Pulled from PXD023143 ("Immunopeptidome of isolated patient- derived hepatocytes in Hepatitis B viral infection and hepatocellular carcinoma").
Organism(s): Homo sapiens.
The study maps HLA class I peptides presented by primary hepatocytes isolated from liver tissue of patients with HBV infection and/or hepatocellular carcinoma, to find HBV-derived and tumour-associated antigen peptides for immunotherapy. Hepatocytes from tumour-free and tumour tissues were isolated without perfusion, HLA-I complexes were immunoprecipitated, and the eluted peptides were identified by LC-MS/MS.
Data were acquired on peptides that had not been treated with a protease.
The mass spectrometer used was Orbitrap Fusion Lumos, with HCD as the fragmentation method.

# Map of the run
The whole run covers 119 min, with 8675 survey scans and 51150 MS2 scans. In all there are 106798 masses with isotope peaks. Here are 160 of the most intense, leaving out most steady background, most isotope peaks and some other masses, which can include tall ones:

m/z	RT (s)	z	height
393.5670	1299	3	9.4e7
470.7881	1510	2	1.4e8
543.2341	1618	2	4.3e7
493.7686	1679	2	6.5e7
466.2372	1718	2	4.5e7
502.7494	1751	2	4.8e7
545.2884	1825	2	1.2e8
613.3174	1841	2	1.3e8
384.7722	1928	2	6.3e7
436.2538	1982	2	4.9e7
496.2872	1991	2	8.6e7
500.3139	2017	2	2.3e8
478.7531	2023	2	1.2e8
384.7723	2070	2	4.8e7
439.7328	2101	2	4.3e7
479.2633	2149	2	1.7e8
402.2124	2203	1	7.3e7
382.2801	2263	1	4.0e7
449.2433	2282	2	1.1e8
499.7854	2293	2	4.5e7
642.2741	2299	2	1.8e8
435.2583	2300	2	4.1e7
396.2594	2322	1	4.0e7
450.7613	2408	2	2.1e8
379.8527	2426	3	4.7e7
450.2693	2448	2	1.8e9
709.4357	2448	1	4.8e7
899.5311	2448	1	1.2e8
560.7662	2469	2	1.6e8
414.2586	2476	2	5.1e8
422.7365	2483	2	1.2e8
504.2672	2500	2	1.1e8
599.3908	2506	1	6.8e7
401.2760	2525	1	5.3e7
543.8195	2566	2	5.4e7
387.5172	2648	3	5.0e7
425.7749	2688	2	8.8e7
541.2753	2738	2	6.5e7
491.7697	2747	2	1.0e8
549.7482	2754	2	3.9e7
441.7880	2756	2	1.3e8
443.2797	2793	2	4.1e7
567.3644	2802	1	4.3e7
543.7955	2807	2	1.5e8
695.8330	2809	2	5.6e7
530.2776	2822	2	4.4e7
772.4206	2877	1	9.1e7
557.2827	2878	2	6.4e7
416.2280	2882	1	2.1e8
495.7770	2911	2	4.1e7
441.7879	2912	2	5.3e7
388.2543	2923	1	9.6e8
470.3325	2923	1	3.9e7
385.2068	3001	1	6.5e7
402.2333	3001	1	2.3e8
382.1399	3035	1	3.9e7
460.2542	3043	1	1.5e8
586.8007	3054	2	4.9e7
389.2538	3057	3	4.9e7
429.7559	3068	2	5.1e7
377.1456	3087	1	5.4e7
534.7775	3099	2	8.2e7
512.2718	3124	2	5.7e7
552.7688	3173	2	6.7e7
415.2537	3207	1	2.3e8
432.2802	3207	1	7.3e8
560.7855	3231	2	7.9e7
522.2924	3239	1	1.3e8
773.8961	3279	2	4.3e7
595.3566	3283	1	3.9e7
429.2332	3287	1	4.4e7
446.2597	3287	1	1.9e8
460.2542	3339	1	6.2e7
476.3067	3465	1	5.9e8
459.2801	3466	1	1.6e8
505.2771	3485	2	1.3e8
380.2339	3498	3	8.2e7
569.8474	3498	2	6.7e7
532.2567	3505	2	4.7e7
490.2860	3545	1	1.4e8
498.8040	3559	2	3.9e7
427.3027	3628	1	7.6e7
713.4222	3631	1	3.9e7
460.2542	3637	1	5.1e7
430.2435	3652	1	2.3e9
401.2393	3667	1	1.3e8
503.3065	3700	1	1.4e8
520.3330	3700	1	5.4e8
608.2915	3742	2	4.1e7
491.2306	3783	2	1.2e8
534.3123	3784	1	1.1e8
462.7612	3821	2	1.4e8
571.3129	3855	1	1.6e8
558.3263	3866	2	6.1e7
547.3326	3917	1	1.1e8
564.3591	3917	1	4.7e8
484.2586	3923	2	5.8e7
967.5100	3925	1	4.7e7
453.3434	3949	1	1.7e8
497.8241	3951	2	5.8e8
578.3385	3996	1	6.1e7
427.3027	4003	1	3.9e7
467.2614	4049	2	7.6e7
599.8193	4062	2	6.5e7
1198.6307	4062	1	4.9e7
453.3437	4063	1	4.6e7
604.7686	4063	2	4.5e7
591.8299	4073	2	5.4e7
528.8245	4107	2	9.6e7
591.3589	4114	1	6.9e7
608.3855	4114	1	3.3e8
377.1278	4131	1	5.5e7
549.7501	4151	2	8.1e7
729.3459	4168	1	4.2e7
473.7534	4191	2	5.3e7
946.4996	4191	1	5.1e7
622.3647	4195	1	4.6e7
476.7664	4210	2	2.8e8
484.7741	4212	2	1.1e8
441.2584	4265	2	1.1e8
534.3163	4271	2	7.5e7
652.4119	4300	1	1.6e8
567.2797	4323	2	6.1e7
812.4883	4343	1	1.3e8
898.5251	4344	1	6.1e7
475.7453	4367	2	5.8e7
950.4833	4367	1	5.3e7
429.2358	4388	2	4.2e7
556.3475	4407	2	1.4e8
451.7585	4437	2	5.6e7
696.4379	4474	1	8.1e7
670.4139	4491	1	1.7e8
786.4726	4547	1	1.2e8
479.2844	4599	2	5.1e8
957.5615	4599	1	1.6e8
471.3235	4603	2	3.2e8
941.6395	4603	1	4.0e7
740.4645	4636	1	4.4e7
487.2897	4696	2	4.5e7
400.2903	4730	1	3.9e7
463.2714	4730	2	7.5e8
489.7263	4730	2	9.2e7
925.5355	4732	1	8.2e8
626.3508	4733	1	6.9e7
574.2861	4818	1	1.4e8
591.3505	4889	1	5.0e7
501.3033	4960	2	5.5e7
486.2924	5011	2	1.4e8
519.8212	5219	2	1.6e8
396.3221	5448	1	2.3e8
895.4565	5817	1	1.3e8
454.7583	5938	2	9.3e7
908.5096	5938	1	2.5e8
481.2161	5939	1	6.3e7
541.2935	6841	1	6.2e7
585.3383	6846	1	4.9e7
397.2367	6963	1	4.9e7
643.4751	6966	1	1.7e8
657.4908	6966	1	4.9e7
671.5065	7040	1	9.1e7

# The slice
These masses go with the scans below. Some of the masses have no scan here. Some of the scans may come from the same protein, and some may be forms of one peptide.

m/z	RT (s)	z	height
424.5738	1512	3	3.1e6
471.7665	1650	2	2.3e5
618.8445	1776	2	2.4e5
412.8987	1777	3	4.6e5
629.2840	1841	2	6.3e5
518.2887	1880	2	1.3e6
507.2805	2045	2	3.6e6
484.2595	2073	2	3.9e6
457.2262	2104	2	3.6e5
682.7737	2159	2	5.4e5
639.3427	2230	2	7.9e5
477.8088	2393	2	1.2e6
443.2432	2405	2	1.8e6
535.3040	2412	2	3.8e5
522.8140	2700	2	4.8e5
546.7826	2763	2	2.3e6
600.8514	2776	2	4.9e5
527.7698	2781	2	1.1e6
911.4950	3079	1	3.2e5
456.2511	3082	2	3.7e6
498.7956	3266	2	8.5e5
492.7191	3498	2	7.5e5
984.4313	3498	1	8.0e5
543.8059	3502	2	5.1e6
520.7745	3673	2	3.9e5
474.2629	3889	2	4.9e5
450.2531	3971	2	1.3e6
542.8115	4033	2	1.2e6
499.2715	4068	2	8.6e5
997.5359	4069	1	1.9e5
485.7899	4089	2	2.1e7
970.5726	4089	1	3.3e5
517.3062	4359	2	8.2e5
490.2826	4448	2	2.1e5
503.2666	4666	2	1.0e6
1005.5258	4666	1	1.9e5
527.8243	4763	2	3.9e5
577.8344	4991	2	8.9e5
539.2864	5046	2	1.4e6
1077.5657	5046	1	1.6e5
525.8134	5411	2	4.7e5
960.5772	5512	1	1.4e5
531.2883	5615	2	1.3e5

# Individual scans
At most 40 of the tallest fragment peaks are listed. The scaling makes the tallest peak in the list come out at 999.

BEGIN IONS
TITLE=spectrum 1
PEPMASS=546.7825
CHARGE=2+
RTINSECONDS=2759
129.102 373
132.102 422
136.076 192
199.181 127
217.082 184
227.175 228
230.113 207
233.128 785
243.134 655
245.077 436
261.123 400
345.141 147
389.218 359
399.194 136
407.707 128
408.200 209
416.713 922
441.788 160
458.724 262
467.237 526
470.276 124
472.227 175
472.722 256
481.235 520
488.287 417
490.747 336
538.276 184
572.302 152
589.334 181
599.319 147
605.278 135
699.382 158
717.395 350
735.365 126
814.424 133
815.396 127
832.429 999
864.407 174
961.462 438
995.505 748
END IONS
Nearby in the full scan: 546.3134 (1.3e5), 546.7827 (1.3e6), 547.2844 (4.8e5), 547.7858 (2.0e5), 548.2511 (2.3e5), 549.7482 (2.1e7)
Identified fragments:
132.102: y1 +L
605.278: y5
995.505: y8 +YKV
261.123: b2 +PY
389.218: b3 +K
488.287: b4 +V
589.334: b5 +T
717.395: b6 +Q
416.713: b7++ +D
961.462: b8 +E
481.235: b8++
243.134: y2-H2O
470.276: b4-H2O
572.302: b5-NH3
699.382: b6-H2O
815.396: b7-NH3
407.707: b7-H2O++
408.200: b7-NH3++
472.227: b8-H2O++
472.722: b8-NH3++
233.128: a2
217.082: internal DE-CO
230.113: internal TQ
245.077: internal DE
345.141: internal TQD
136.076: imm Y
Leading candidate: PYKVTQDEL
Posterior probability: 99%
Alternative assignments: none
Source protein: Nucleolin (NCL, P19338)

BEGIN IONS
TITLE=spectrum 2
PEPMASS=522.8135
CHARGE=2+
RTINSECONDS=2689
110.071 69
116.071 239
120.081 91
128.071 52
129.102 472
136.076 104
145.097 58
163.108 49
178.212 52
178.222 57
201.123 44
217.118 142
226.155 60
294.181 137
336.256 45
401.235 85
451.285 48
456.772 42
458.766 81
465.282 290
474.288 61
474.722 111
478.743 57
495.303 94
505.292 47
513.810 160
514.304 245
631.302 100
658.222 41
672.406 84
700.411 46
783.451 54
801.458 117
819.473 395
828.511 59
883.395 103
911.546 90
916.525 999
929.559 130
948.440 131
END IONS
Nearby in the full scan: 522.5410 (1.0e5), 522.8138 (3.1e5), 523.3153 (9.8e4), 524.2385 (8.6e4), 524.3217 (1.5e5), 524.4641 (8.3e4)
Identified fragments:
116.071: y1 +P
217.118: y2 +T
672.406: y6
819.473: y7 +F
916.525: y8 +P
458.766: y8++
226.155: b2 +KP
828.511: b7
929.559: b8 +T
465.282: b8++
801.458: y7-H2O
401.235: y7-H2O++
911.546: b8-H2O
456.772: b8-NH3++
513.810: p-H2O++
514.304: p-NH3++
700.411: internal PFSRVL
120.081: imm F
Leading candidate: KPFSRVLTP
Posterior probability: 95%
Alternative assignments: none
Source protein: Transmembrane domain-containing protein TMIGD3 (TMIGD3, P0DMS9)

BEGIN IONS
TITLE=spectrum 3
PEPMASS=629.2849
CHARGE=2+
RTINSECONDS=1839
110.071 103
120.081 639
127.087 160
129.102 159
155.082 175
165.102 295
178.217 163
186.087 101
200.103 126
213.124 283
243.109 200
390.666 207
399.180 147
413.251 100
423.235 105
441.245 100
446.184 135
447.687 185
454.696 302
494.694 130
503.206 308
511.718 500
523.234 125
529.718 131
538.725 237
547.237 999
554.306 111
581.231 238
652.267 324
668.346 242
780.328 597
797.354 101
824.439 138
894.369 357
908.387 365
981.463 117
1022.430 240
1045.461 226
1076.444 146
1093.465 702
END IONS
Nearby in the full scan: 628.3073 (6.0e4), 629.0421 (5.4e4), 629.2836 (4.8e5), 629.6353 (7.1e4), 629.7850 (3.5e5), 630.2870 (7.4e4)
Identified fragments: -
Leading candidate: unassigned

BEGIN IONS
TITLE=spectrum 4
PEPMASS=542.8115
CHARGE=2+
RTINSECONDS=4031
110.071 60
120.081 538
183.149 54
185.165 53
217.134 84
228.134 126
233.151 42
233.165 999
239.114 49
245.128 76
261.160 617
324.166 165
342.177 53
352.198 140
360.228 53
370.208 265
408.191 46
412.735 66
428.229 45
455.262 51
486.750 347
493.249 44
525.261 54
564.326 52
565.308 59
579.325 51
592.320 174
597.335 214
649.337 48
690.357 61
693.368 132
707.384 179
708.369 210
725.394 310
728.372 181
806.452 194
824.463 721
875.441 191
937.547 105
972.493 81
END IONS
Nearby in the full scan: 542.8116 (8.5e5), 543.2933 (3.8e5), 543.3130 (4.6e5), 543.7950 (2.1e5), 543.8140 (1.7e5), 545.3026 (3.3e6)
Identified fragments:
233.151: y2 +TL
370.208: y3 +H
597.335: y5 +NI
725.394: y6 +Q
824.463: y7 +V
412.735: y7++
937.547: y8 +L
261.160: b2 +FL
360.228: b3 +V
352.198: y3-H2O
579.325: y5-H2O
707.384: y6-H2O
708.369: y6-NH3
806.452: y7-H2O
233.165: a2
228.134: internal VQ
239.114: internal HT
342.177: internal VQN
455.262: internal LVQN
493.249: internal QNIH
110.071: imm H
120.081: imm F
Leading candidate: FLVQNIHTL
Posterior probability: 99%
Alternative assignments: none
Source protein: Ribosome biogenesis protein BRX1 homolog (BRIX1, Q8TDN6)
Another precursor seems to contribute: IPFYLQPHA, charge 2, m/z 543.29; its peaks: y3 324.166, y5 565.308, y6 728.372, y7 875.441, y8 972.493

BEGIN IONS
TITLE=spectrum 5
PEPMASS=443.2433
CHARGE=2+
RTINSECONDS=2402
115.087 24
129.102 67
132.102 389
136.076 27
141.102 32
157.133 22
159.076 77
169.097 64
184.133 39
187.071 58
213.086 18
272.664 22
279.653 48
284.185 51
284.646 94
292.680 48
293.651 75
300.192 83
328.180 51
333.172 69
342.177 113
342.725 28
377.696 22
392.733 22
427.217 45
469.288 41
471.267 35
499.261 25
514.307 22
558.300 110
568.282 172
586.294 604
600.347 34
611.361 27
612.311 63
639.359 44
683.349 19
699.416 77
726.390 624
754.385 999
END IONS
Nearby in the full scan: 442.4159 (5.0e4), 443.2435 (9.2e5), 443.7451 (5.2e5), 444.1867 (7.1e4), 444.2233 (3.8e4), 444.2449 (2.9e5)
Identified fragments:
132.102: y1 +I
300.192: y3 +PA
600.347: y6 +RGS
699.416: y7 +V
187.071: b2 +DA
499.261: b5 +VRG
586.294: b6 +S
293.651: b6++
683.349: b7 +P
342.177: b7++
754.385: b8 +A
377.696: b8++
568.282: b6-H2O
284.646: b6-H2O++
333.172: b7-H2O++
159.076: a2
471.267: a5
558.300: a6
726.390: a8
141.102: internal PA-CO
169.097: internal PA
Leading candidate: DAVRGSPAI
Posterior probability: 99%
Alternative assignments: none
Source protein: Transthyretin (TTR, P02766)

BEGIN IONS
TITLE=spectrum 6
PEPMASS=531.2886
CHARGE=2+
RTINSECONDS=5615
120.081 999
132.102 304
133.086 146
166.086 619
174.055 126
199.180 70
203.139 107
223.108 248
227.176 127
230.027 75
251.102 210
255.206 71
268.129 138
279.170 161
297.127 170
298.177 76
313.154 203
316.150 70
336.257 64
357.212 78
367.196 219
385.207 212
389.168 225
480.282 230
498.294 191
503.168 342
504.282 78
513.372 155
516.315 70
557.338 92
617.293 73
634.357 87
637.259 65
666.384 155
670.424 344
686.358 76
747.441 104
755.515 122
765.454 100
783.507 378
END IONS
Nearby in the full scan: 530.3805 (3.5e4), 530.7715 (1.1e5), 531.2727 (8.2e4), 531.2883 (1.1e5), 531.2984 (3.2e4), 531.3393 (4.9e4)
Identified fragments:
166.086: y1 +F
297.127: y2 +M
385.207: b4
498.294: b5 +I
666.384: b7 +PA
765.454: b8 +V
367.196: b4-H2O
480.282: b5-H2O
747.441: b8-H2O
357.212: a4
298.177: internal PVT
120.081: imm F
Leading candidate: SPVTIPAVMF
Posterior probability: 99%
Alternative assignments: none
Source protein: Prostaglandin E2 receptor EP4 subtype (PTGER4, P35408)

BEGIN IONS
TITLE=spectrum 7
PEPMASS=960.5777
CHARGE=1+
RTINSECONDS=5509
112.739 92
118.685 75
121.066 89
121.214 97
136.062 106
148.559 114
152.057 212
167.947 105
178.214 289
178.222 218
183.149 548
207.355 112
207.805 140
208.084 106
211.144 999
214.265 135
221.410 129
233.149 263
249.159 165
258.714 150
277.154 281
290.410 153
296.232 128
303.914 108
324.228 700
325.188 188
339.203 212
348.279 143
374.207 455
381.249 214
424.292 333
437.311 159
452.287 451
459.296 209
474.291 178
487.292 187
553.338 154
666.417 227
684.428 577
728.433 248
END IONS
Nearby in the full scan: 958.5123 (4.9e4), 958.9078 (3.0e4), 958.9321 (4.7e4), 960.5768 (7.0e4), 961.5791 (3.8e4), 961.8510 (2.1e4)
Identified fragments:
233.149: y2 +TL
474.291: y5 +LGA
684.428: y7 +PL
277.154: b2 +IY
374.207: b3 +P
487.292: b4 +L
728.433: b7 +LGA
666.417: y7-H2O
249.159: a2
459.296: a4
324.228: internal PLL
381.249: internal PLLG
452.287: internal PLLGA
553.338: internal PLLGAT
Leading candidate: IYPLLGATL
Posterior probability: 99%
Alternative assignments: none
Source protein: RNA N(6)-adenosine-methyltransferase METTL16 (METTL16, Q86W50)

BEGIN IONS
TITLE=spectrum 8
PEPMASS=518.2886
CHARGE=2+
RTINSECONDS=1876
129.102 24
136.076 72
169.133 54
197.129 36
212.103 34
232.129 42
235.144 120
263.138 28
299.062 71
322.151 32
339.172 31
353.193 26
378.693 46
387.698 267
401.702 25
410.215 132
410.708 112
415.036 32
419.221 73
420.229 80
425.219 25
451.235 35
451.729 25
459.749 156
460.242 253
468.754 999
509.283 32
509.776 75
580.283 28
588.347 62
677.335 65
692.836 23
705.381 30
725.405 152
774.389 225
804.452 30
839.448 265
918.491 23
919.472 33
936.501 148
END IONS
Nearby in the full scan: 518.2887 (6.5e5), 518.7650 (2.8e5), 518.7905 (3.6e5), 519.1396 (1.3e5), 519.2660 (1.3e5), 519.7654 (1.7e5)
Identified fragments:
232.129: y2 +NV
588.347: y5 +RSL
725.405: y6 +H
839.448: y7 +N
420.229: y7++
936.501: y8 +P
468.754: y8++
197.129: b2 +VP
804.452: b7
918.491: b8 +N
459.749: b8++
919.472: y8-NH3
460.242: y8-NH3++
451.235: b8-NH3++
169.133: a2
509.283: p-H2O++
509.776: p-NH3++
212.103: internal PN
705.381: internal PNHRSL
Leading candidate: VPNHRSLNV
Posterior probability: 99%
Alternative assignments: none
Source protein: Selenoprotein N (SELENON, Q9NZV5)

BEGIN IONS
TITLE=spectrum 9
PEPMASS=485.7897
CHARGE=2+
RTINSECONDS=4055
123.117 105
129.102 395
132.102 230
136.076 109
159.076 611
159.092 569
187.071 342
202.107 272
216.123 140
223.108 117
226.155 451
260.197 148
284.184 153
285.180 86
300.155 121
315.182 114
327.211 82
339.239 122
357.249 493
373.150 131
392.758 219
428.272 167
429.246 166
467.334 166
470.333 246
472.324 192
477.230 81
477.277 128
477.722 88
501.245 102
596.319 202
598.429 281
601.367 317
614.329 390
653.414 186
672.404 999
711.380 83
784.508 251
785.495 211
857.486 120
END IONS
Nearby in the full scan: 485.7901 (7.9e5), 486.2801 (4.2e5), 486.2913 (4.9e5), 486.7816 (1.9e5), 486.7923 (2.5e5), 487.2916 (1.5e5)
Identified fragments:
132.102: y1 +I
260.197: y2 +K
357.249: y3 +P
470.333: y4 +L
598.429: y5 +K
784.508: y6 +W
392.758: y6++
428.272: y7++ +A
187.071: b2 +DA
373.150: b3 +W
501.245: b4 +K
614.329: b5 +L
711.380: b6 +P
339.239: y3-H2O
596.319: b5-H2O
159.076: a2
477.277: p-NH3++
226.155: internal PK
315.182: internal WK
467.334: internal KLPK
159.092: imm W
Leading candidate: DAWKLPKI
Posterior probability: 99%
Alternative assignments: none
Source protein: NADPH oxidase 2 (CYBB, P04839)
Another precursor seems to contribute: DAIAEIRAI, charge 2, m/z 486.28; its peaks: b3 300.155, y4 472.324, y5 601.367, y6 672.404

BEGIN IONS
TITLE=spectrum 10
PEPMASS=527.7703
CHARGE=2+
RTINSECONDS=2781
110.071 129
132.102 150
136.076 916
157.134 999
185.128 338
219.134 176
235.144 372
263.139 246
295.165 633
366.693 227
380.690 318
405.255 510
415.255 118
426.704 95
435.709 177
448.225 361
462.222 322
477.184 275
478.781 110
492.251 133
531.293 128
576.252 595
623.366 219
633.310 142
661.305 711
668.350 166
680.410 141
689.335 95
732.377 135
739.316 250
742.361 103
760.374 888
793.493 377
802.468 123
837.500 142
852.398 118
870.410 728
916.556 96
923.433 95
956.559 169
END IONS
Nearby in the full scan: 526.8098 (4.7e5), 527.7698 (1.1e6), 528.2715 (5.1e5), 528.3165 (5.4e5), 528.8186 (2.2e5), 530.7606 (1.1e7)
Identified fragments:
132.102: y1 +L
295.165: y2 +Y
531.293: y4 +HV
668.350: y5 +H
870.410: y7 +SD
435.709: y7++
492.251: y8++ +L
185.128: b2 +AL
661.305: b6
760.374: b7 +V
380.690: b7++
923.433: b8 +Y
462.222: b8++
852.398: y7-H2O
426.704: y7-H2O++
742.361: b7-H2O
157.134: a2
633.310: a6
732.377: a7
477.184: internal SDHH
110.071: imm H
136.076: imm Y
Leading candidate: ALSDHHVYL
Posterior probability: 99%
Alternative assignments: none
Source protein: Fructose-bisphosphate aldolase C (ALDOC, P09972)
Another precursor seems to contribute: VYIKHPVSL, charge 2, m/z 528.32; its peaks: y2 219.134, b2 263.139, y4 415.255, y6 680.410, y7 793.493, b7 837.500, y8 956.559

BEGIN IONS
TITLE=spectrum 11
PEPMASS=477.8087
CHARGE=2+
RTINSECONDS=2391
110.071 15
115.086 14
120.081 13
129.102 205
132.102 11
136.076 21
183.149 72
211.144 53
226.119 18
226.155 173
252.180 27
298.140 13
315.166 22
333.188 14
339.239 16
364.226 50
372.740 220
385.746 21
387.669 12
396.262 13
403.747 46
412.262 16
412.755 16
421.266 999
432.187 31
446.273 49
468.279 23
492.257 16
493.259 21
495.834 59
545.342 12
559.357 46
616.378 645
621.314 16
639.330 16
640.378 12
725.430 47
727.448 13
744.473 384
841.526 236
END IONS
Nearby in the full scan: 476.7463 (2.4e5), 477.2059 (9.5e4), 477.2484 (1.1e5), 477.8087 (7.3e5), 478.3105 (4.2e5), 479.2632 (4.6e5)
Identified fragments:
333.188: y3 +RSA
446.273: y4 +I
559.357: y5 +L
616.378: y6 +G
744.473: y7 +K
372.740: y7++
841.526: y8 +P
421.266: y8++
211.144: b2 +IP
339.239: b3 +K
396.262: b4 +G
727.448: y7-NH3
364.226: y7-NH3++
412.262: y8-H2O++
412.755: y8-NH3++
183.149: a2
226.155: internal PK
Leading candidate: IPKGLIRSA
Posterior probability: 99%
Alternative assignments: none
Source protein: Gamma-interferon-inducible protein 16 (IFI16, Q16666)

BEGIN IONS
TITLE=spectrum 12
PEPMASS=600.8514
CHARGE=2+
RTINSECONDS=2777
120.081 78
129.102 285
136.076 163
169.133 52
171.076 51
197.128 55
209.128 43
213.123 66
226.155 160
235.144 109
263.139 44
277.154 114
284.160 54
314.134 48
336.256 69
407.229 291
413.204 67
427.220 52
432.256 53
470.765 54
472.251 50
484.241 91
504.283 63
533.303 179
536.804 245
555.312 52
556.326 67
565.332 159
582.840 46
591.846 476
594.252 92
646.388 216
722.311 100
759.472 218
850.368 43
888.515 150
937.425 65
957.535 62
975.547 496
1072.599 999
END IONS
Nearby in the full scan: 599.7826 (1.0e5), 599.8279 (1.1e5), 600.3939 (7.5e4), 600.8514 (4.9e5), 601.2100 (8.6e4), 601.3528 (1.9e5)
Identified fragments:
432.256: y4
533.303: y5 +T
646.388: y6 +L
759.472: y7 +L
888.515: y8 +E
975.547: y9 +S
1072.599: y10 +P
536.804: y10++
226.155: b2 +KP
555.312: b5 +SEL
556.326: b10++
957.535: y9-H2O
209.128: b2-NH3
591.846: p-H2O++
314.134: internal PSE
427.220: internal PSEL
Leading candidate: KPSELLTSVRA
Posterior probability: 99%
Alternative assignments: none
Source protein: Nck-associated protein 1 (NCKAP1, Q9Y2A7)

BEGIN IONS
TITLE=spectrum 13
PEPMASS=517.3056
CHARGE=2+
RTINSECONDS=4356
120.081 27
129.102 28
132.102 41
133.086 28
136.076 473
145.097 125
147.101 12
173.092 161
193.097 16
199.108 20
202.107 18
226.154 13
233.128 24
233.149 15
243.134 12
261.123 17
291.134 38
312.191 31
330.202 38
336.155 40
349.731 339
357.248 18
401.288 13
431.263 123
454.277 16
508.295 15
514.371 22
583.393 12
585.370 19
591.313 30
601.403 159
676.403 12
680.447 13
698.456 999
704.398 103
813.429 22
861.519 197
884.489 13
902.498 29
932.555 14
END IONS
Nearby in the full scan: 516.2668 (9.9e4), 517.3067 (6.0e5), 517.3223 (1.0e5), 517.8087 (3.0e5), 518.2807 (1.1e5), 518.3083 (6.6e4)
Identified fragments:
132.102: y1 +L
401.288: y3 +RL
514.371: y4 +L
601.403: y5 +S
698.456: y6 +P
349.731: y6++
861.519: y7 +Y
431.263: y7++
932.555: y8 +A
173.092: b2 +TA
336.155: b3 +Y
583.393: y5-H2O
680.447: y6-H2O
145.097: a2
508.295: p-H2O++
233.128: internal YP-CO
261.123: internal YP
454.277: internal PSLR
136.076: imm Y
Leading candidate: TAYPSLRLL
Posterior probability: 50%
Alternative assignments: TAYPSLRLI - 50%
The sequence fits with Ile and with Leu.
Source protein: Alpha-2,8-sialyltransferase 8B (ST8SIA2, Q92186) (or a close relative)

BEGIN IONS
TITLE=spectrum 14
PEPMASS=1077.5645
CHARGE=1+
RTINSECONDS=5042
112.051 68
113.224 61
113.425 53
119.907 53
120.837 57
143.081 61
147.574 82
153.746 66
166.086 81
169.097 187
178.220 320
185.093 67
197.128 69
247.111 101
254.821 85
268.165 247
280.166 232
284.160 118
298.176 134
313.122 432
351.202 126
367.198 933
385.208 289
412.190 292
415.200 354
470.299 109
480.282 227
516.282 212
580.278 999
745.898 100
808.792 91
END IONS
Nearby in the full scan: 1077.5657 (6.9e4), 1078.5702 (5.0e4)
Compared with scan 6, this peptide measures about 15.99 Da heavier. Recurring here: scan 6's b4 and y1. Shifted by that mass: scan 6's y2 to 313.122.
Identified fragments:
166.086: y1 +F
313.122: y2 +M(ox)
412.190: y3 +V
580.278: y5 +PA
185.093: b2 +SP
284.160: b3 +V
385.208: b4 +T
516.282: y5-CH4SO
480.282: b5-H2O
268.165: internal PAV
280.166: internal PVT-H2O
298.176: internal PVT
415.200: internal PAVM(ox)
Leading candidate: SPVTIPAVM(ox)F
Posterior probability: 99%
Alternative assignments: none
Source protein: Prostaglandin E2 receptor EP4 subtype (PTGER4, P35408)

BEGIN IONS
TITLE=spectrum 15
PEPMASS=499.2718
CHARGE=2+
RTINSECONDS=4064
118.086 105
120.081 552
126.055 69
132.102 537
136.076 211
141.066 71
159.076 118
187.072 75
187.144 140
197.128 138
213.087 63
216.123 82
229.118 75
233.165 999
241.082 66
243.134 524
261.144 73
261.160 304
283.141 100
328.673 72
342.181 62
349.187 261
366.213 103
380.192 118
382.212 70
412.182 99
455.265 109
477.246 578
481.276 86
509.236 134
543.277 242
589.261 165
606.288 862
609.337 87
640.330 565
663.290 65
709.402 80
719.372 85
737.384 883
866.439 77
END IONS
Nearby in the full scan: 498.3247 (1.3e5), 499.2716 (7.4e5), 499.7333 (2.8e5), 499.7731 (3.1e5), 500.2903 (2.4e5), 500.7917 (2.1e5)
Identified fragments:
132.102: y1 +L
261.144: y2 +E
543.277: y5 +PGQ
640.330: y6 +P
261.160: b2 +FL
455.265: b4 +PP
609.337: b6 +PG
866.439: b8 +QE
243.134: y2-H2O
719.372: y7-H2O
233.165: a2
283.141: internal PGQ
349.187: internal PPPG
380.192: internal PPGQ
412.182: internal PGQE
477.246: internal PPPGQ
509.236: internal PPGQE
606.288: internal PPPGQE
120.081: imm F
Leading candidate: FLPPPGQEL
Posterior probability: 99%
Alternative assignments: none
Source protein: Selenoprotein N (SELENON, Q9NZV5)

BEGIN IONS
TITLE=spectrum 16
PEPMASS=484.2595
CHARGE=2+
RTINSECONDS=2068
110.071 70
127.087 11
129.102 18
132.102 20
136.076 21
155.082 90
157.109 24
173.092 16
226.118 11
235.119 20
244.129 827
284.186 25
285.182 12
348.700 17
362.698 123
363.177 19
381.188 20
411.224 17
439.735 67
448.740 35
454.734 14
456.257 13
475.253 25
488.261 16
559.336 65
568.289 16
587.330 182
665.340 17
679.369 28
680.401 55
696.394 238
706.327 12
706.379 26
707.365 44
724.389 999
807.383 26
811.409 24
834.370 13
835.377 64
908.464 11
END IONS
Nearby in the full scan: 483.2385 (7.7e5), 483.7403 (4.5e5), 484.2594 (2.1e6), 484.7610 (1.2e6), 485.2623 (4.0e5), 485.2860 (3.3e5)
Identified fragments:
244.129: y3 +PGA
381.188: y4 +H
811.409: y8
488.261: b4
587.330: b5 +V
724.389: b6 +H
362.698: b6++
411.224: b7++ +P
439.735: b8++ +G
226.118: y3-H2O
363.177: y4-H2O
706.379: b6-H2O
707.365: b6-NH3
559.336: a5
696.394: a6
475.253: p-H2O++
127.087: internal PG-CO
155.082: internal PG
235.119: internal HP
568.289: internal PSFVH
665.340: internal PSFVHP
110.071: imm H
Leading candidate: RPSFVHPGA
Posterior probability: 99%
Alternative assignments: none
Source protein: DAZ-associated protein 2 (DAZAP2, Q15038)

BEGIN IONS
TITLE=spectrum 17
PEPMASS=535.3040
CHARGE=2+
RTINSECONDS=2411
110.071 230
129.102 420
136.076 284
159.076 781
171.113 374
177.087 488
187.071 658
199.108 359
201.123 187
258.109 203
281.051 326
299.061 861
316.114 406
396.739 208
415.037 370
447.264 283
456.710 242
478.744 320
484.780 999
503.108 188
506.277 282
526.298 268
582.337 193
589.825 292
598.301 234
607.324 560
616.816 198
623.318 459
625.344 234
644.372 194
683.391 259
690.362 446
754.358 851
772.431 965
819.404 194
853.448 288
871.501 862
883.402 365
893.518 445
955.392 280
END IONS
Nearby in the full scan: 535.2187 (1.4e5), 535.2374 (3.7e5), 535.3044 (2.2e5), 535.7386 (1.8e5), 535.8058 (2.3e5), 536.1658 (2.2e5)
Identified fragments:
177.087: y2 +SA
644.372: y6
772.431: y7 +Q
871.501: y8 +V
484.780: y9++ +P
199.108: b2 +TP
582.337: b5 +VQR
683.391: b6 +T
893.518: b8 +PL
447.264: b8++
159.076: y2-H2O
171.113: a2
526.298: p-H2O++
201.123: internal LS
Leading candidate: TPVQRTPLSA
Posterior probability: 99%
Alternative assignments: none
Source protein: Cytoplasmic dynein 1 intermediate chain 2 (DYNC1I2, Q13409) (or a close relative)
Another precursor seems to contribute: DAEM(ox)TTRMV, charge 2, m/z 535.24; its peaks: b2 187.071, b3 316.114, y4 506.277, y5 607.324, y6 754.358, y7 883.402

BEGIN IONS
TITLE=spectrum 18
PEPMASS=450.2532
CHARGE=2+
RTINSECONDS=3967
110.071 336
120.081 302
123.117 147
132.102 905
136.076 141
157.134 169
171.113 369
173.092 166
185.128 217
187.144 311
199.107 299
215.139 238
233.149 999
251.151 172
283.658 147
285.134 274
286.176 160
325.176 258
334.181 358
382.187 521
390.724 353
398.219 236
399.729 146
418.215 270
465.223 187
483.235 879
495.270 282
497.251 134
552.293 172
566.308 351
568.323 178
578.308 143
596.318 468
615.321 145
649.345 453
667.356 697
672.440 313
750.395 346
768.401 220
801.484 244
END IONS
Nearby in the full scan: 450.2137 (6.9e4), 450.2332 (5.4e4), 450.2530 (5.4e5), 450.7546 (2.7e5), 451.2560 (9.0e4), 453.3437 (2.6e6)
Identified fragments:
132.102: y1 +I
233.149: y2 +T
399.729: y7++
199.107: b2 +TP
483.235: b4 +FH
596.318: b5 +I
667.356: b6 +A
334.181: b6++
768.401: b7 +T
215.139: y2-H2O
286.176: y3-H2O
390.724: y7-H2O++
465.223: b4-H2O
578.308: b5-H2O
649.345: b6-H2O
325.176: b6-H2O++
750.395: b7-H2O
171.113: a2
568.323: a5
157.134: internal IA-CO
173.092: internal AT
185.128: internal IA
251.151: internal HI
285.134: internal FH
382.187: internal PFH
398.219: internal FHI
495.270: internal PFHI
566.308: internal PFHIA
110.071: imm H
120.081: imm F
Leading candidate: TPFHIATI
Posterior probability: 95%
Alternative assignments: none
Source protein: FACT complex subunit SPT16 (SUPT16H, Q9Y5B9)

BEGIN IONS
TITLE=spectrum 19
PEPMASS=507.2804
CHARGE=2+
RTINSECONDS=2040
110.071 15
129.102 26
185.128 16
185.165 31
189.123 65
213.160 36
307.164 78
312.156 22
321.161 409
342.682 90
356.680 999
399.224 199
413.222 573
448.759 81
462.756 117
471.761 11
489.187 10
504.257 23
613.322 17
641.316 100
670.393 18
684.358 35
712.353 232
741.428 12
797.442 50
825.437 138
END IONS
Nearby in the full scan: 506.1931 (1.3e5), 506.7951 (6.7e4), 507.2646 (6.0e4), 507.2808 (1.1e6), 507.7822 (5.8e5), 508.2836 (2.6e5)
Identified fragments:
189.123: y2 +VA
504.257: b4
641.316: b5 +H
321.161: b5++
712.353: b6 +A
356.680: b6++
825.437: b7 +L
413.222: b7++
462.756: b8++ +V
312.156: b5-H2O++
613.322: a5
684.358: a6
797.442: a7
185.128: internal AL
185.165: internal LV-CO
213.160: internal LV
110.071: imm H
Leading candidate: RPYSHALVA
Posterior probability: 99%
Alternative assignments: none
Source protein: Large ribosomal subunit protein eL27 (RPL27, P61353)

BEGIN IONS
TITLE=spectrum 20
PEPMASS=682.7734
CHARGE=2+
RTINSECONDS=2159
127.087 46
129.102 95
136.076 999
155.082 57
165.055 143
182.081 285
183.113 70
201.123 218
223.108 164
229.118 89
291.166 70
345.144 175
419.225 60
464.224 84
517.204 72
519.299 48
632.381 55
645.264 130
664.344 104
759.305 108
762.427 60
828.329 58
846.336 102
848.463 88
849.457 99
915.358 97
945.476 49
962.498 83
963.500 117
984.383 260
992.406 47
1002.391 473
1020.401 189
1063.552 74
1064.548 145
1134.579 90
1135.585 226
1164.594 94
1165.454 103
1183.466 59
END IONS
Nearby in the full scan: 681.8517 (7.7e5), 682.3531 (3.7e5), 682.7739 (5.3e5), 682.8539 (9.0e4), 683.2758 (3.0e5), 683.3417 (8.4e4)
Identified fragments:
182.081: y1 +Y
345.144: y2 +Y
517.204: b4
645.264: b5 +Q
759.305: b6 +N
846.336: b7 +S
1020.401: b9 +SS
1183.466: b10 +Y
828.329: b7-H2O
915.358: b8-H2O
1002.391: b9-H2O
1165.454: b10-H2O
992.406: a9
136.076: imm Y
Leading candidate: YTDHQNSSSYY
Posterior probability: 99%
Alternative assignments: none
Source protein: Transcription factor SOX-9 (SOX9, P48436)

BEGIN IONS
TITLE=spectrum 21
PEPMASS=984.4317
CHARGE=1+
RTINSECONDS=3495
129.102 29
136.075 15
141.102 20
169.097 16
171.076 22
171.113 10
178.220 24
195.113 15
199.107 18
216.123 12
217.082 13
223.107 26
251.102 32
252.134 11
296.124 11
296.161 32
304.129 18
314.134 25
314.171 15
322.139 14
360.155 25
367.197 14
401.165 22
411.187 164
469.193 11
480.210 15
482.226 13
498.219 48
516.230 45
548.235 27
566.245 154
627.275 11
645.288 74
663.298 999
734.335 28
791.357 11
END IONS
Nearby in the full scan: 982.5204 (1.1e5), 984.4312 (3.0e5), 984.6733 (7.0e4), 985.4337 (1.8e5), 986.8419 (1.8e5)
Identified fragments:
469.193: y4
566.245: y5 +P
663.298: y6 +P
734.335: y7 +A
251.102: b2 +SY
322.139: b3 +A
548.235: y5-H2O
645.288: y6-H2O
223.107: a2
141.102: internal AP-CO
169.097: internal AP
171.113: internal PT-CO
195.113: internal PP
199.107: internal PT
217.082: internal TD
296.124: internal PTD-H2O
296.161: internal PPT
314.134: internal PTD
367.197: internal APPT
401.165: internal PTDS
411.187: internal PPTD
498.219: internal PPTDS
136.075: imm Y
Leading candidate: SYAPPTDSF
Posterior probability: 99%
Alternative assignments: none
Source protein: Serine/threonine-protein kinase Sgk1 (SGK1, O00141)

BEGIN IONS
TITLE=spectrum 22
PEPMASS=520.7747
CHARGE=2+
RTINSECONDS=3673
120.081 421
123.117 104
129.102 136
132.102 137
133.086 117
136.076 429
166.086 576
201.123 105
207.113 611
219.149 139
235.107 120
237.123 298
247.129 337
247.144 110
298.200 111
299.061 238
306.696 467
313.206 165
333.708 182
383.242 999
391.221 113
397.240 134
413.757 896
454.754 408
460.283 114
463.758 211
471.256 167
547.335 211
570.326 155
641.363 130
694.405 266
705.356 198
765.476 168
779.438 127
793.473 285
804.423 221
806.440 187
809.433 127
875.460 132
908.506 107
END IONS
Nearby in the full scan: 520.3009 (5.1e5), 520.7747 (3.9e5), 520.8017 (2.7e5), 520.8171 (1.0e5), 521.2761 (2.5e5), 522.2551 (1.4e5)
Identified fragments:
166.086: y1 +F
237.123: y2 +A
806.440: y7
235.107: b2 +AY
705.356: b6
804.423: b7 +V
875.460: b8 +A
207.113: a2
471.256: internal NDKI
120.081: imm F
136.076: imm Y
Leading candidate: AYNDKIVAF
Posterior probability: 99%
Alternative assignments: none
Source protein: E3 ubiquitin-protein ligase HECW2 (HECW2, Q9P2P5) (or a close relative)

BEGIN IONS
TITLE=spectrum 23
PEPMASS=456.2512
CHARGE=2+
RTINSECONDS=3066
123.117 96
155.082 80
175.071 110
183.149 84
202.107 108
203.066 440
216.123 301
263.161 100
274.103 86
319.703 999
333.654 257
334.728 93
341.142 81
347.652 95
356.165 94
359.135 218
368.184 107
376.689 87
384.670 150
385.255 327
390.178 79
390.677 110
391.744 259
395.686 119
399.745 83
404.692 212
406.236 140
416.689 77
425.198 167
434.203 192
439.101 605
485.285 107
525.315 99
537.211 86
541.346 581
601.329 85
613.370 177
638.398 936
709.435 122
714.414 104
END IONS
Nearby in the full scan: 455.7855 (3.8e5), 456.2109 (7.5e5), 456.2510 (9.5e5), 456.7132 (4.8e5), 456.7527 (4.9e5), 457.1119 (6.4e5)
Identified fragments:
385.255: y3 +PRI
541.346: y5 +GV
638.398: y6 +P
319.703: y6++
709.435: y7 +A
203.066: b2 +SD
274.103: b3 +A
175.071: a2
155.082: internal PG
Leading candidate: SDAPGVPRI
Posterior probability: 99%
Alternative assignments: none
Source protein: Cyclic AMP-responsive element-binding protein 1 (CREB1, P16220)

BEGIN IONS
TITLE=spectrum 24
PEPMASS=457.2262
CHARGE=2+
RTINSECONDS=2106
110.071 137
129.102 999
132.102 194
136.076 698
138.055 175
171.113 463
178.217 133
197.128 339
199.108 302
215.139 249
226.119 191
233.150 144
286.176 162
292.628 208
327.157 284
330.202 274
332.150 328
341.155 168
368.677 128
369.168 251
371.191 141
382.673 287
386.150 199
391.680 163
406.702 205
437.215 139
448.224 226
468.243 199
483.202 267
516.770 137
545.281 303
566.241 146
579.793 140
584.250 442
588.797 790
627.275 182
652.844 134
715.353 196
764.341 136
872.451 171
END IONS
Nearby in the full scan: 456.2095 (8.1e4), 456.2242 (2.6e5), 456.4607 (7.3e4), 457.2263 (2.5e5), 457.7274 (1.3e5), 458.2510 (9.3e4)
Identified fragments:
132.102: y1 +I
233.150: y2 +T
330.202: y3 +P
406.702: y7++
199.108: b2 +TP
437.215: b4 +TH
584.250: b5 +M(ox)
292.628: b5++
341.155: b6++ +P
391.680: b7++ +T
215.139: y2-H2O
566.241: b5-H2O
332.150: b6-H2O++
764.341: b7-H2O
382.673: b7-H2O++
171.113: a2
448.224: p-H2O++
386.150: internal THM(ox)
483.202: internal PTHM(ox)
110.071: imm H
Leading candidate: TPTHM(ox)PTI
Posterior probability: 99%
Alternative assignments: none
Source protein: Ubiquitin carboxyl-terminal hydrolase 36 (USP36, Q9P275)

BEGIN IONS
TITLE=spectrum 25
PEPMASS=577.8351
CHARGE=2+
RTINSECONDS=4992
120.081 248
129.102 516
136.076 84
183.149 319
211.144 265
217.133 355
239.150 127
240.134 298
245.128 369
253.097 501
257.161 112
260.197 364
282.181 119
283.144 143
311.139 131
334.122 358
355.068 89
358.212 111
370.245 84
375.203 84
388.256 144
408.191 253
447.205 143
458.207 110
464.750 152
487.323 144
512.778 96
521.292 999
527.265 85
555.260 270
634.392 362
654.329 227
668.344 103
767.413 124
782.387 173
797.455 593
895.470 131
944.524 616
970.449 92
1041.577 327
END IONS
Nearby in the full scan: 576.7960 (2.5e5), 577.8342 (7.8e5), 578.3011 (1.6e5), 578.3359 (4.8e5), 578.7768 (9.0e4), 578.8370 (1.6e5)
Identified fragments:
260.197: y2 +KI
388.256: y3 +Q
487.323: y4 +V
634.392: y5 +F
797.455: y6 +Y
944.524: y7 +F
1041.577: y8 +P
521.292: y8++
211.144: b2 +LP
358.212: b3 +F
668.344: b5 +YF
767.413: b6 +V
895.470: b7 +Q
370.245: y3-H2O
512.778: y8-NH3++
183.149: a2
217.133: internal PF-CO
245.128: internal PF
257.161: internal QK
283.144: internal FY-CO
311.139: internal FY
375.203: internal FVQ
408.191: internal PFY
458.207: internal FYF
555.260: internal PFYF
654.329: internal PFYFV
782.387: internal PFYFVQ
120.081: imm F
136.076: imm Y
Leading candidate: LPFYFVQKI
Posterior probability: 99%
Alternative assignments: none
Source protein: Protein mono-ADP-ribosyltransferase PARP12 (PARP12, Q9H0J9)

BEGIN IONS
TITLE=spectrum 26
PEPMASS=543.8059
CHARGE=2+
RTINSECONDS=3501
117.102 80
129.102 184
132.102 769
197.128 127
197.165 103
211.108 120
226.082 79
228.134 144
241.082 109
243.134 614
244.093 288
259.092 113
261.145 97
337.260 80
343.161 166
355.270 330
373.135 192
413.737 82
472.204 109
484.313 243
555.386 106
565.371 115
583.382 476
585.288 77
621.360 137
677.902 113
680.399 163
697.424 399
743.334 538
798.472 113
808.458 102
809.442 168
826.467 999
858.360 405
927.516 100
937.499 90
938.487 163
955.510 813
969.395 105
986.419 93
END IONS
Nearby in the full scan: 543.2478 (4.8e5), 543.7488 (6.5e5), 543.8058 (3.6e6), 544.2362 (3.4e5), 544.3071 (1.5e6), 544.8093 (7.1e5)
Identified fragments:
132.102: y1 +L
261.145: y2 +E
355.270: b3 +KLI
484.313: b4 +E
583.382: b5 +V
697.424: b6 +N
826.467: b7 +E
413.737: b7++
955.510: b8 +E
243.134: y2-H2O
585.288: y5-H2O
337.260: b3-H2O
565.371: b5-H2O
680.399: b6-NH3
808.458: b7-H2O
809.442: b7-NH3
937.499: b8-H2O
938.487: b8-NH3
555.386: a5
798.472: a7
927.516: a8
226.082: internal NE-H2O
241.082: internal EE-H2O
244.093: internal NE
259.092: internal EE
343.161: internal EVN
373.135: internal NEE
472.204: internal EVNE
Leading candidate: KLIEVNEEL
Posterior probability: 99%
Alternative assignments: none
Source protein: Small leucine-rich protein 1 (SMLR1, H3BR10)

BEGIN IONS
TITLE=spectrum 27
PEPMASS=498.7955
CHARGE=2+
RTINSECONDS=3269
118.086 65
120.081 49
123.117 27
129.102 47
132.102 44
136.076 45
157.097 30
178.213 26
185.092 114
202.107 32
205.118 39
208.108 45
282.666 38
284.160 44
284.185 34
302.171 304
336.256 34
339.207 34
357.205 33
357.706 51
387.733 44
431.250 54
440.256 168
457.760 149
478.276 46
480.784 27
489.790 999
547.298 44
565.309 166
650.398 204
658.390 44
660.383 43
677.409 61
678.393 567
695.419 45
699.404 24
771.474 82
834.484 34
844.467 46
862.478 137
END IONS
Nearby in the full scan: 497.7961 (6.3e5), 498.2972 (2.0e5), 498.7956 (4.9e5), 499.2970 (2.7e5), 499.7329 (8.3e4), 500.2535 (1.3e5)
Identified fragments:
118.086: y1 +V
205.118: y2 +S
302.171: y3 +P
658.390: y6 +RSL
771.474: y7 +L
339.207: b3 +QPL
695.419: b6 +RSL
440.256: b8++ +PS
284.160: y3-H2O
208.108: b2-H2O
478.276: b4-NH3
565.309: b5-NH3
282.666: b5-H2O++
677.409: b6-H2O
678.393: b6-NH3
387.733: b7-H2O++
862.478: b8-NH3
431.250: b8-H2O++
489.790: p-H2O++
157.097: internal PS-CO
185.092: internal PS
Leading candidate: QPLRSLPSV
Posterior probability: 99%
Alternative assignments: none
Source protein: E3 ubiquitin-protein ligase HECW2 (HECW2, Q9P2P5)

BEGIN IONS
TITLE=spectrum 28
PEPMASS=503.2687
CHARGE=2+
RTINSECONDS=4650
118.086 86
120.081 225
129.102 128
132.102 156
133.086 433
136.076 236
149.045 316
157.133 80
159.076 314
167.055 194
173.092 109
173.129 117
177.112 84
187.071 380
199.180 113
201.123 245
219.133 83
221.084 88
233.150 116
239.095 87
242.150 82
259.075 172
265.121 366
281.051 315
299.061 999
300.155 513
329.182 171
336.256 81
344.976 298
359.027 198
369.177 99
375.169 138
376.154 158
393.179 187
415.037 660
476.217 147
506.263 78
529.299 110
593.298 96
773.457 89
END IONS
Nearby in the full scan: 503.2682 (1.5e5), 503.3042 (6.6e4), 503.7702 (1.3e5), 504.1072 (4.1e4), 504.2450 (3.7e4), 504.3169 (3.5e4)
Identified fragments:
118.086: y1 +V
265.121: y2 +M(ox)
393.179: y3 +Q
506.263: y4 +L
593.298: y5 +S
187.071: b2 +DA
300.155: b3 +L
201.123: y2-CH4SO
329.182: y3-CH4SO
375.169: y3-H2O
376.154: y3-NH3
529.299: y5-CH4SO
159.076: a2
476.217: internal SLQM(ox)
Leading candidate: DALISLQM(ox)V
Posterior probability: 99%
Alternative assignments: none
Source protein: Nck-associated protein 1 (NCKAP1, Q9Y2A7)

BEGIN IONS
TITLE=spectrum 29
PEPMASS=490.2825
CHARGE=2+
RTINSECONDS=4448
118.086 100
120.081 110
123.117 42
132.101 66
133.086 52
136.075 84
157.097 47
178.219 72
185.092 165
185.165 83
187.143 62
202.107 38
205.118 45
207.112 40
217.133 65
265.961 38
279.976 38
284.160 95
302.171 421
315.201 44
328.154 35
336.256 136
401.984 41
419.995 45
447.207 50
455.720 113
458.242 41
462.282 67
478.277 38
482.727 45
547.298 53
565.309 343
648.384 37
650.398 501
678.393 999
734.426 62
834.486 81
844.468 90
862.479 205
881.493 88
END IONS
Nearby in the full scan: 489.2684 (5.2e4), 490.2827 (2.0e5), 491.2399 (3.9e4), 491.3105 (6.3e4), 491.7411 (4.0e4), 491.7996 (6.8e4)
Compared with scan 27, this peptide measures about 17.03 Da lighter. The peaks in common include that scan's y1, y2 and y3. Shifted by that mass: scan 27's b6 to 678.393.
Identified fragments:
118.086: y1 +V
205.118: y2 +S
302.171: y3 +P
478.277: b4
565.309: b5 +S
678.393: b6 +L
862.479: b8 +PS
284.160: y3-H2O
547.298: b5-H2O
844.468: b8-H2O
650.398: a6
834.486: a8
157.097: internal PS-CO
185.092: internal PS
Leading candidate: (pyro)-QPLRSLPSV
Posterior probability: 90%
Alternative assignments: LGHKELPSV - 10%
More than one sequence is compatible with the scan.
Source protein: E3 ubiquitin-protein ligase HECW2 (HECW2, Q9P2P5)

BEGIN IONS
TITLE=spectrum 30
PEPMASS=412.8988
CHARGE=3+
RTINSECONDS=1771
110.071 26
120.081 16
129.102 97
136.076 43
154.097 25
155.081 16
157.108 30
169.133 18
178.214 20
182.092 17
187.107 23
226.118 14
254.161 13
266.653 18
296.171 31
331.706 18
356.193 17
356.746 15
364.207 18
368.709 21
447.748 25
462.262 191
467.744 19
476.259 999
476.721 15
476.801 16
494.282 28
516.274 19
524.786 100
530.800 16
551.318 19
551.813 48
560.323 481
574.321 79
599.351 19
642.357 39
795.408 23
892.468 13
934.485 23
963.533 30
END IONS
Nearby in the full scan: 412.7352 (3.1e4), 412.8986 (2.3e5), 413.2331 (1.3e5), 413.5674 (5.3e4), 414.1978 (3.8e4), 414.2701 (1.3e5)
Identified fragments:
254.161: b2 +RP
447.748: b8++
476.259: b9++ +G
524.786: b10++ +P
574.321: b11++ +V
934.485: b9-NH3
467.744: b9-NH3++
516.274: b10-NH3++
155.081: internal GP
Leading candidate: RPLENRAGGPVA
Posterior probability: 90%
Alternative assignments: none
Source protein: Smoothelin (SMTN, P53814)

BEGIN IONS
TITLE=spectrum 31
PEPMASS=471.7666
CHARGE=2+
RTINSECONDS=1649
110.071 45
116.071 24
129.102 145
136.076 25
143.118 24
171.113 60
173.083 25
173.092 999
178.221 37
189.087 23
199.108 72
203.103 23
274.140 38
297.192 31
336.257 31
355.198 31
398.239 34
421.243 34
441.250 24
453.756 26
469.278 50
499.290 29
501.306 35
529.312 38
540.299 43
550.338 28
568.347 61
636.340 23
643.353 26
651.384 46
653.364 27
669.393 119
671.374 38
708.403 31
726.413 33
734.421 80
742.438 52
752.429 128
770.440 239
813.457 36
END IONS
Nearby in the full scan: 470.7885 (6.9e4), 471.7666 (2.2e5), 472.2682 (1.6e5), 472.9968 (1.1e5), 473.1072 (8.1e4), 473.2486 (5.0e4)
Identified fragments:
173.092: y2 +PG
274.140: y3 +T
421.243: y9++
199.108: b2 +TP
398.239: b4 +AK
469.278: b5 +A
568.347: b6 +V
669.393: b7 +T
770.440: b8 +T
726.413: y8-H2O
550.338: b6-H2O
651.384: b7-H2O
752.429: b8-H2O
171.113: a2
203.103: internal TT
297.192: internal PAK
Leading candidate: TPAKAVTTPG
Posterior probability: 99%
Alternative assignments: none
Source protein: Nucleolin (NCL, P19338)

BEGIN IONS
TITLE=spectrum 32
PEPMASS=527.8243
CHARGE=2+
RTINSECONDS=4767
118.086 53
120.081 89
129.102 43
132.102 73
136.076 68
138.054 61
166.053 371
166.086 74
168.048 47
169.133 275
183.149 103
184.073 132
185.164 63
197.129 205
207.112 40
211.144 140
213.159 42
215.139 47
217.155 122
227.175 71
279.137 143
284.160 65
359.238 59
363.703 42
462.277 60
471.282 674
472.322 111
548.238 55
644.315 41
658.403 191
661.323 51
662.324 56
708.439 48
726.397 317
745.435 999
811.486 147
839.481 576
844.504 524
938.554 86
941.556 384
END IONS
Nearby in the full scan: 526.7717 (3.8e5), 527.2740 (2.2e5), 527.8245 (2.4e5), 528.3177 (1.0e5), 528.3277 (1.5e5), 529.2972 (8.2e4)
Identified fragments:
359.238: y3 +IRA
472.322: y4 +L
658.403: y5 +W
745.435: y6 +S
844.504: y7 +V
941.556: y8 +P
471.282: y8++
211.144: b2 +IP
462.277: y8-H2O++
183.149: a2
169.133: internal PV-CO
197.129: internal PV
227.175: internal LI
284.160: internal PVS
Leading candidate: IPVSWLIRA
Posterior probability: 99%
Alternative assignments: none
Source protein: N-acylethanolamine-hydrolyzing acid amidase (NAAA, Q02083)

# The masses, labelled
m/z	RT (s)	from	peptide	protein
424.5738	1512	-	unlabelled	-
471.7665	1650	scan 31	TPAKAVTTPG	NCL
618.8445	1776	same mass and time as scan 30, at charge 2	RPLENRAGGPVA	SMTN
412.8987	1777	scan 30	RPLENRAGGPVA	SMTN
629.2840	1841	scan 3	unlabelled	-
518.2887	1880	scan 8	VPNHRSLNV	SELENON
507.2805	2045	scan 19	RPYSHALVA	RPL27
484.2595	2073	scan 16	RPSFVHPGA	DAZAP2
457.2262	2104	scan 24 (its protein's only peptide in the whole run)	TPTHM(ox)PTI	USP36 (rests on one peptide)
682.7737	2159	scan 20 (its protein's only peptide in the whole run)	YTDHQNSSSYY	SOX9 (rests on one peptide)
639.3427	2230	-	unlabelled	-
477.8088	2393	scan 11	IPKGLIRSA	IFI16
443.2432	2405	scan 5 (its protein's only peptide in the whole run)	DAVRGSPAI	TTR (rests on one peptide)
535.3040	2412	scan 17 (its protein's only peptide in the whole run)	TPVQRTPLSA	DYNC1I2 (or a close relative) (rests on one peptide)
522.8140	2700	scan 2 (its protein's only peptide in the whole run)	KPFSRVLTP	TMIGD3 (rests on one peptide)
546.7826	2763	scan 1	PYKVTQDEL	NCL
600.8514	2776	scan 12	KPSELLTSVRA	NCKAP1
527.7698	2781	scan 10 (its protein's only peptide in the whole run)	ALSDHHVYL	ALDOC (rests on one peptide)
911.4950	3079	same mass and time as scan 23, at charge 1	SDAPGVPRI	CREB1
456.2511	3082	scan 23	SDAPGVPRI	CREB1
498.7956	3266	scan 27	QPLRSLPSV	HECW2
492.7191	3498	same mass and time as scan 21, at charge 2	SYAPPTDSF	SGK1
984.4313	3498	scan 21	SYAPPTDSF	SGK1
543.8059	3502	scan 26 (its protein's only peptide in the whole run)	KLIEVNEEL	SMLR1 (rests on one peptide)
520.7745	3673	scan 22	AYNDKIVAF	HECW2 (or a close relative)
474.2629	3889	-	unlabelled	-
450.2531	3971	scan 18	TPFHIATI	SUPT16H
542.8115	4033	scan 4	FLVQNIHTL	BRIX1
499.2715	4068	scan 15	FLPPPGQEL	SELENON
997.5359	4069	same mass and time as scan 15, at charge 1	FLPPPGQEL	SELENON
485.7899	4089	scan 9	DAWKLPKI	CYBB
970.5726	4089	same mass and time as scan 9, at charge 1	DAWKLPKI	CYBB
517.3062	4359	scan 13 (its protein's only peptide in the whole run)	TAYPSLRLL (I or L uncertain)	ST8SIA2 (or a close relative) (rests on one peptide)
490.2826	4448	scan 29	(pyro)-QPLRSLPSV	HECW2
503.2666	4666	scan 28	DALISLQM(ox)V	NCKAP1
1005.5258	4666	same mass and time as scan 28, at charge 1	DALISLQM(ox)V	NCKAP1
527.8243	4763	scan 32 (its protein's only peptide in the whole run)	IPVSWLIRA	NAAA (rests on one peptide)
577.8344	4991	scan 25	LPFYFVQKI	PARP12
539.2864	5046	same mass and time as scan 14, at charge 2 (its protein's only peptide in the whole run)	SPVTIPAVM(ox)F	PTGER4 (rests on one peptide)
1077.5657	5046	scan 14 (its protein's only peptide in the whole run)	SPVTIPAVM(ox)F	PTGER4 (rests on one peptide)
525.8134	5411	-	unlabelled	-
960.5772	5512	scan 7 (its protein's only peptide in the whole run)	IYPLLGATL	METTL16 (rests on one peptide)
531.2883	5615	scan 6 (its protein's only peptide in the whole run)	SPVTIPAVMF	PTGER4 (rests on one peptide)

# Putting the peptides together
- Scans 1 and 31: 2 peptides of Nucleolin (NCL, P19338). These scans cover residues 99-108 and 401-409 of its 710 residues.
- Scans 8 and 15: 2 peptides of Selenoprotein N (SELENON, Q9NZV5). These scans cover residues 209-217 and 333-341 of its 590 residues.
- Scans 12 and 28: 2 peptides of Nck-associated protein 1 (NCKAP1, Q9Y2A7). These scans cover residues 205-213 and 735-745 of its 1128 residues.
- Scans 22, 27 and 29: 2 peptides of E3 ubiquitin-protein ligase HECW2 (HECW2, Q9P2P5). These scans cover residues 787-795 and 1080-1088 of its 1572 residues. 1 of the peptides could also come from a close relative.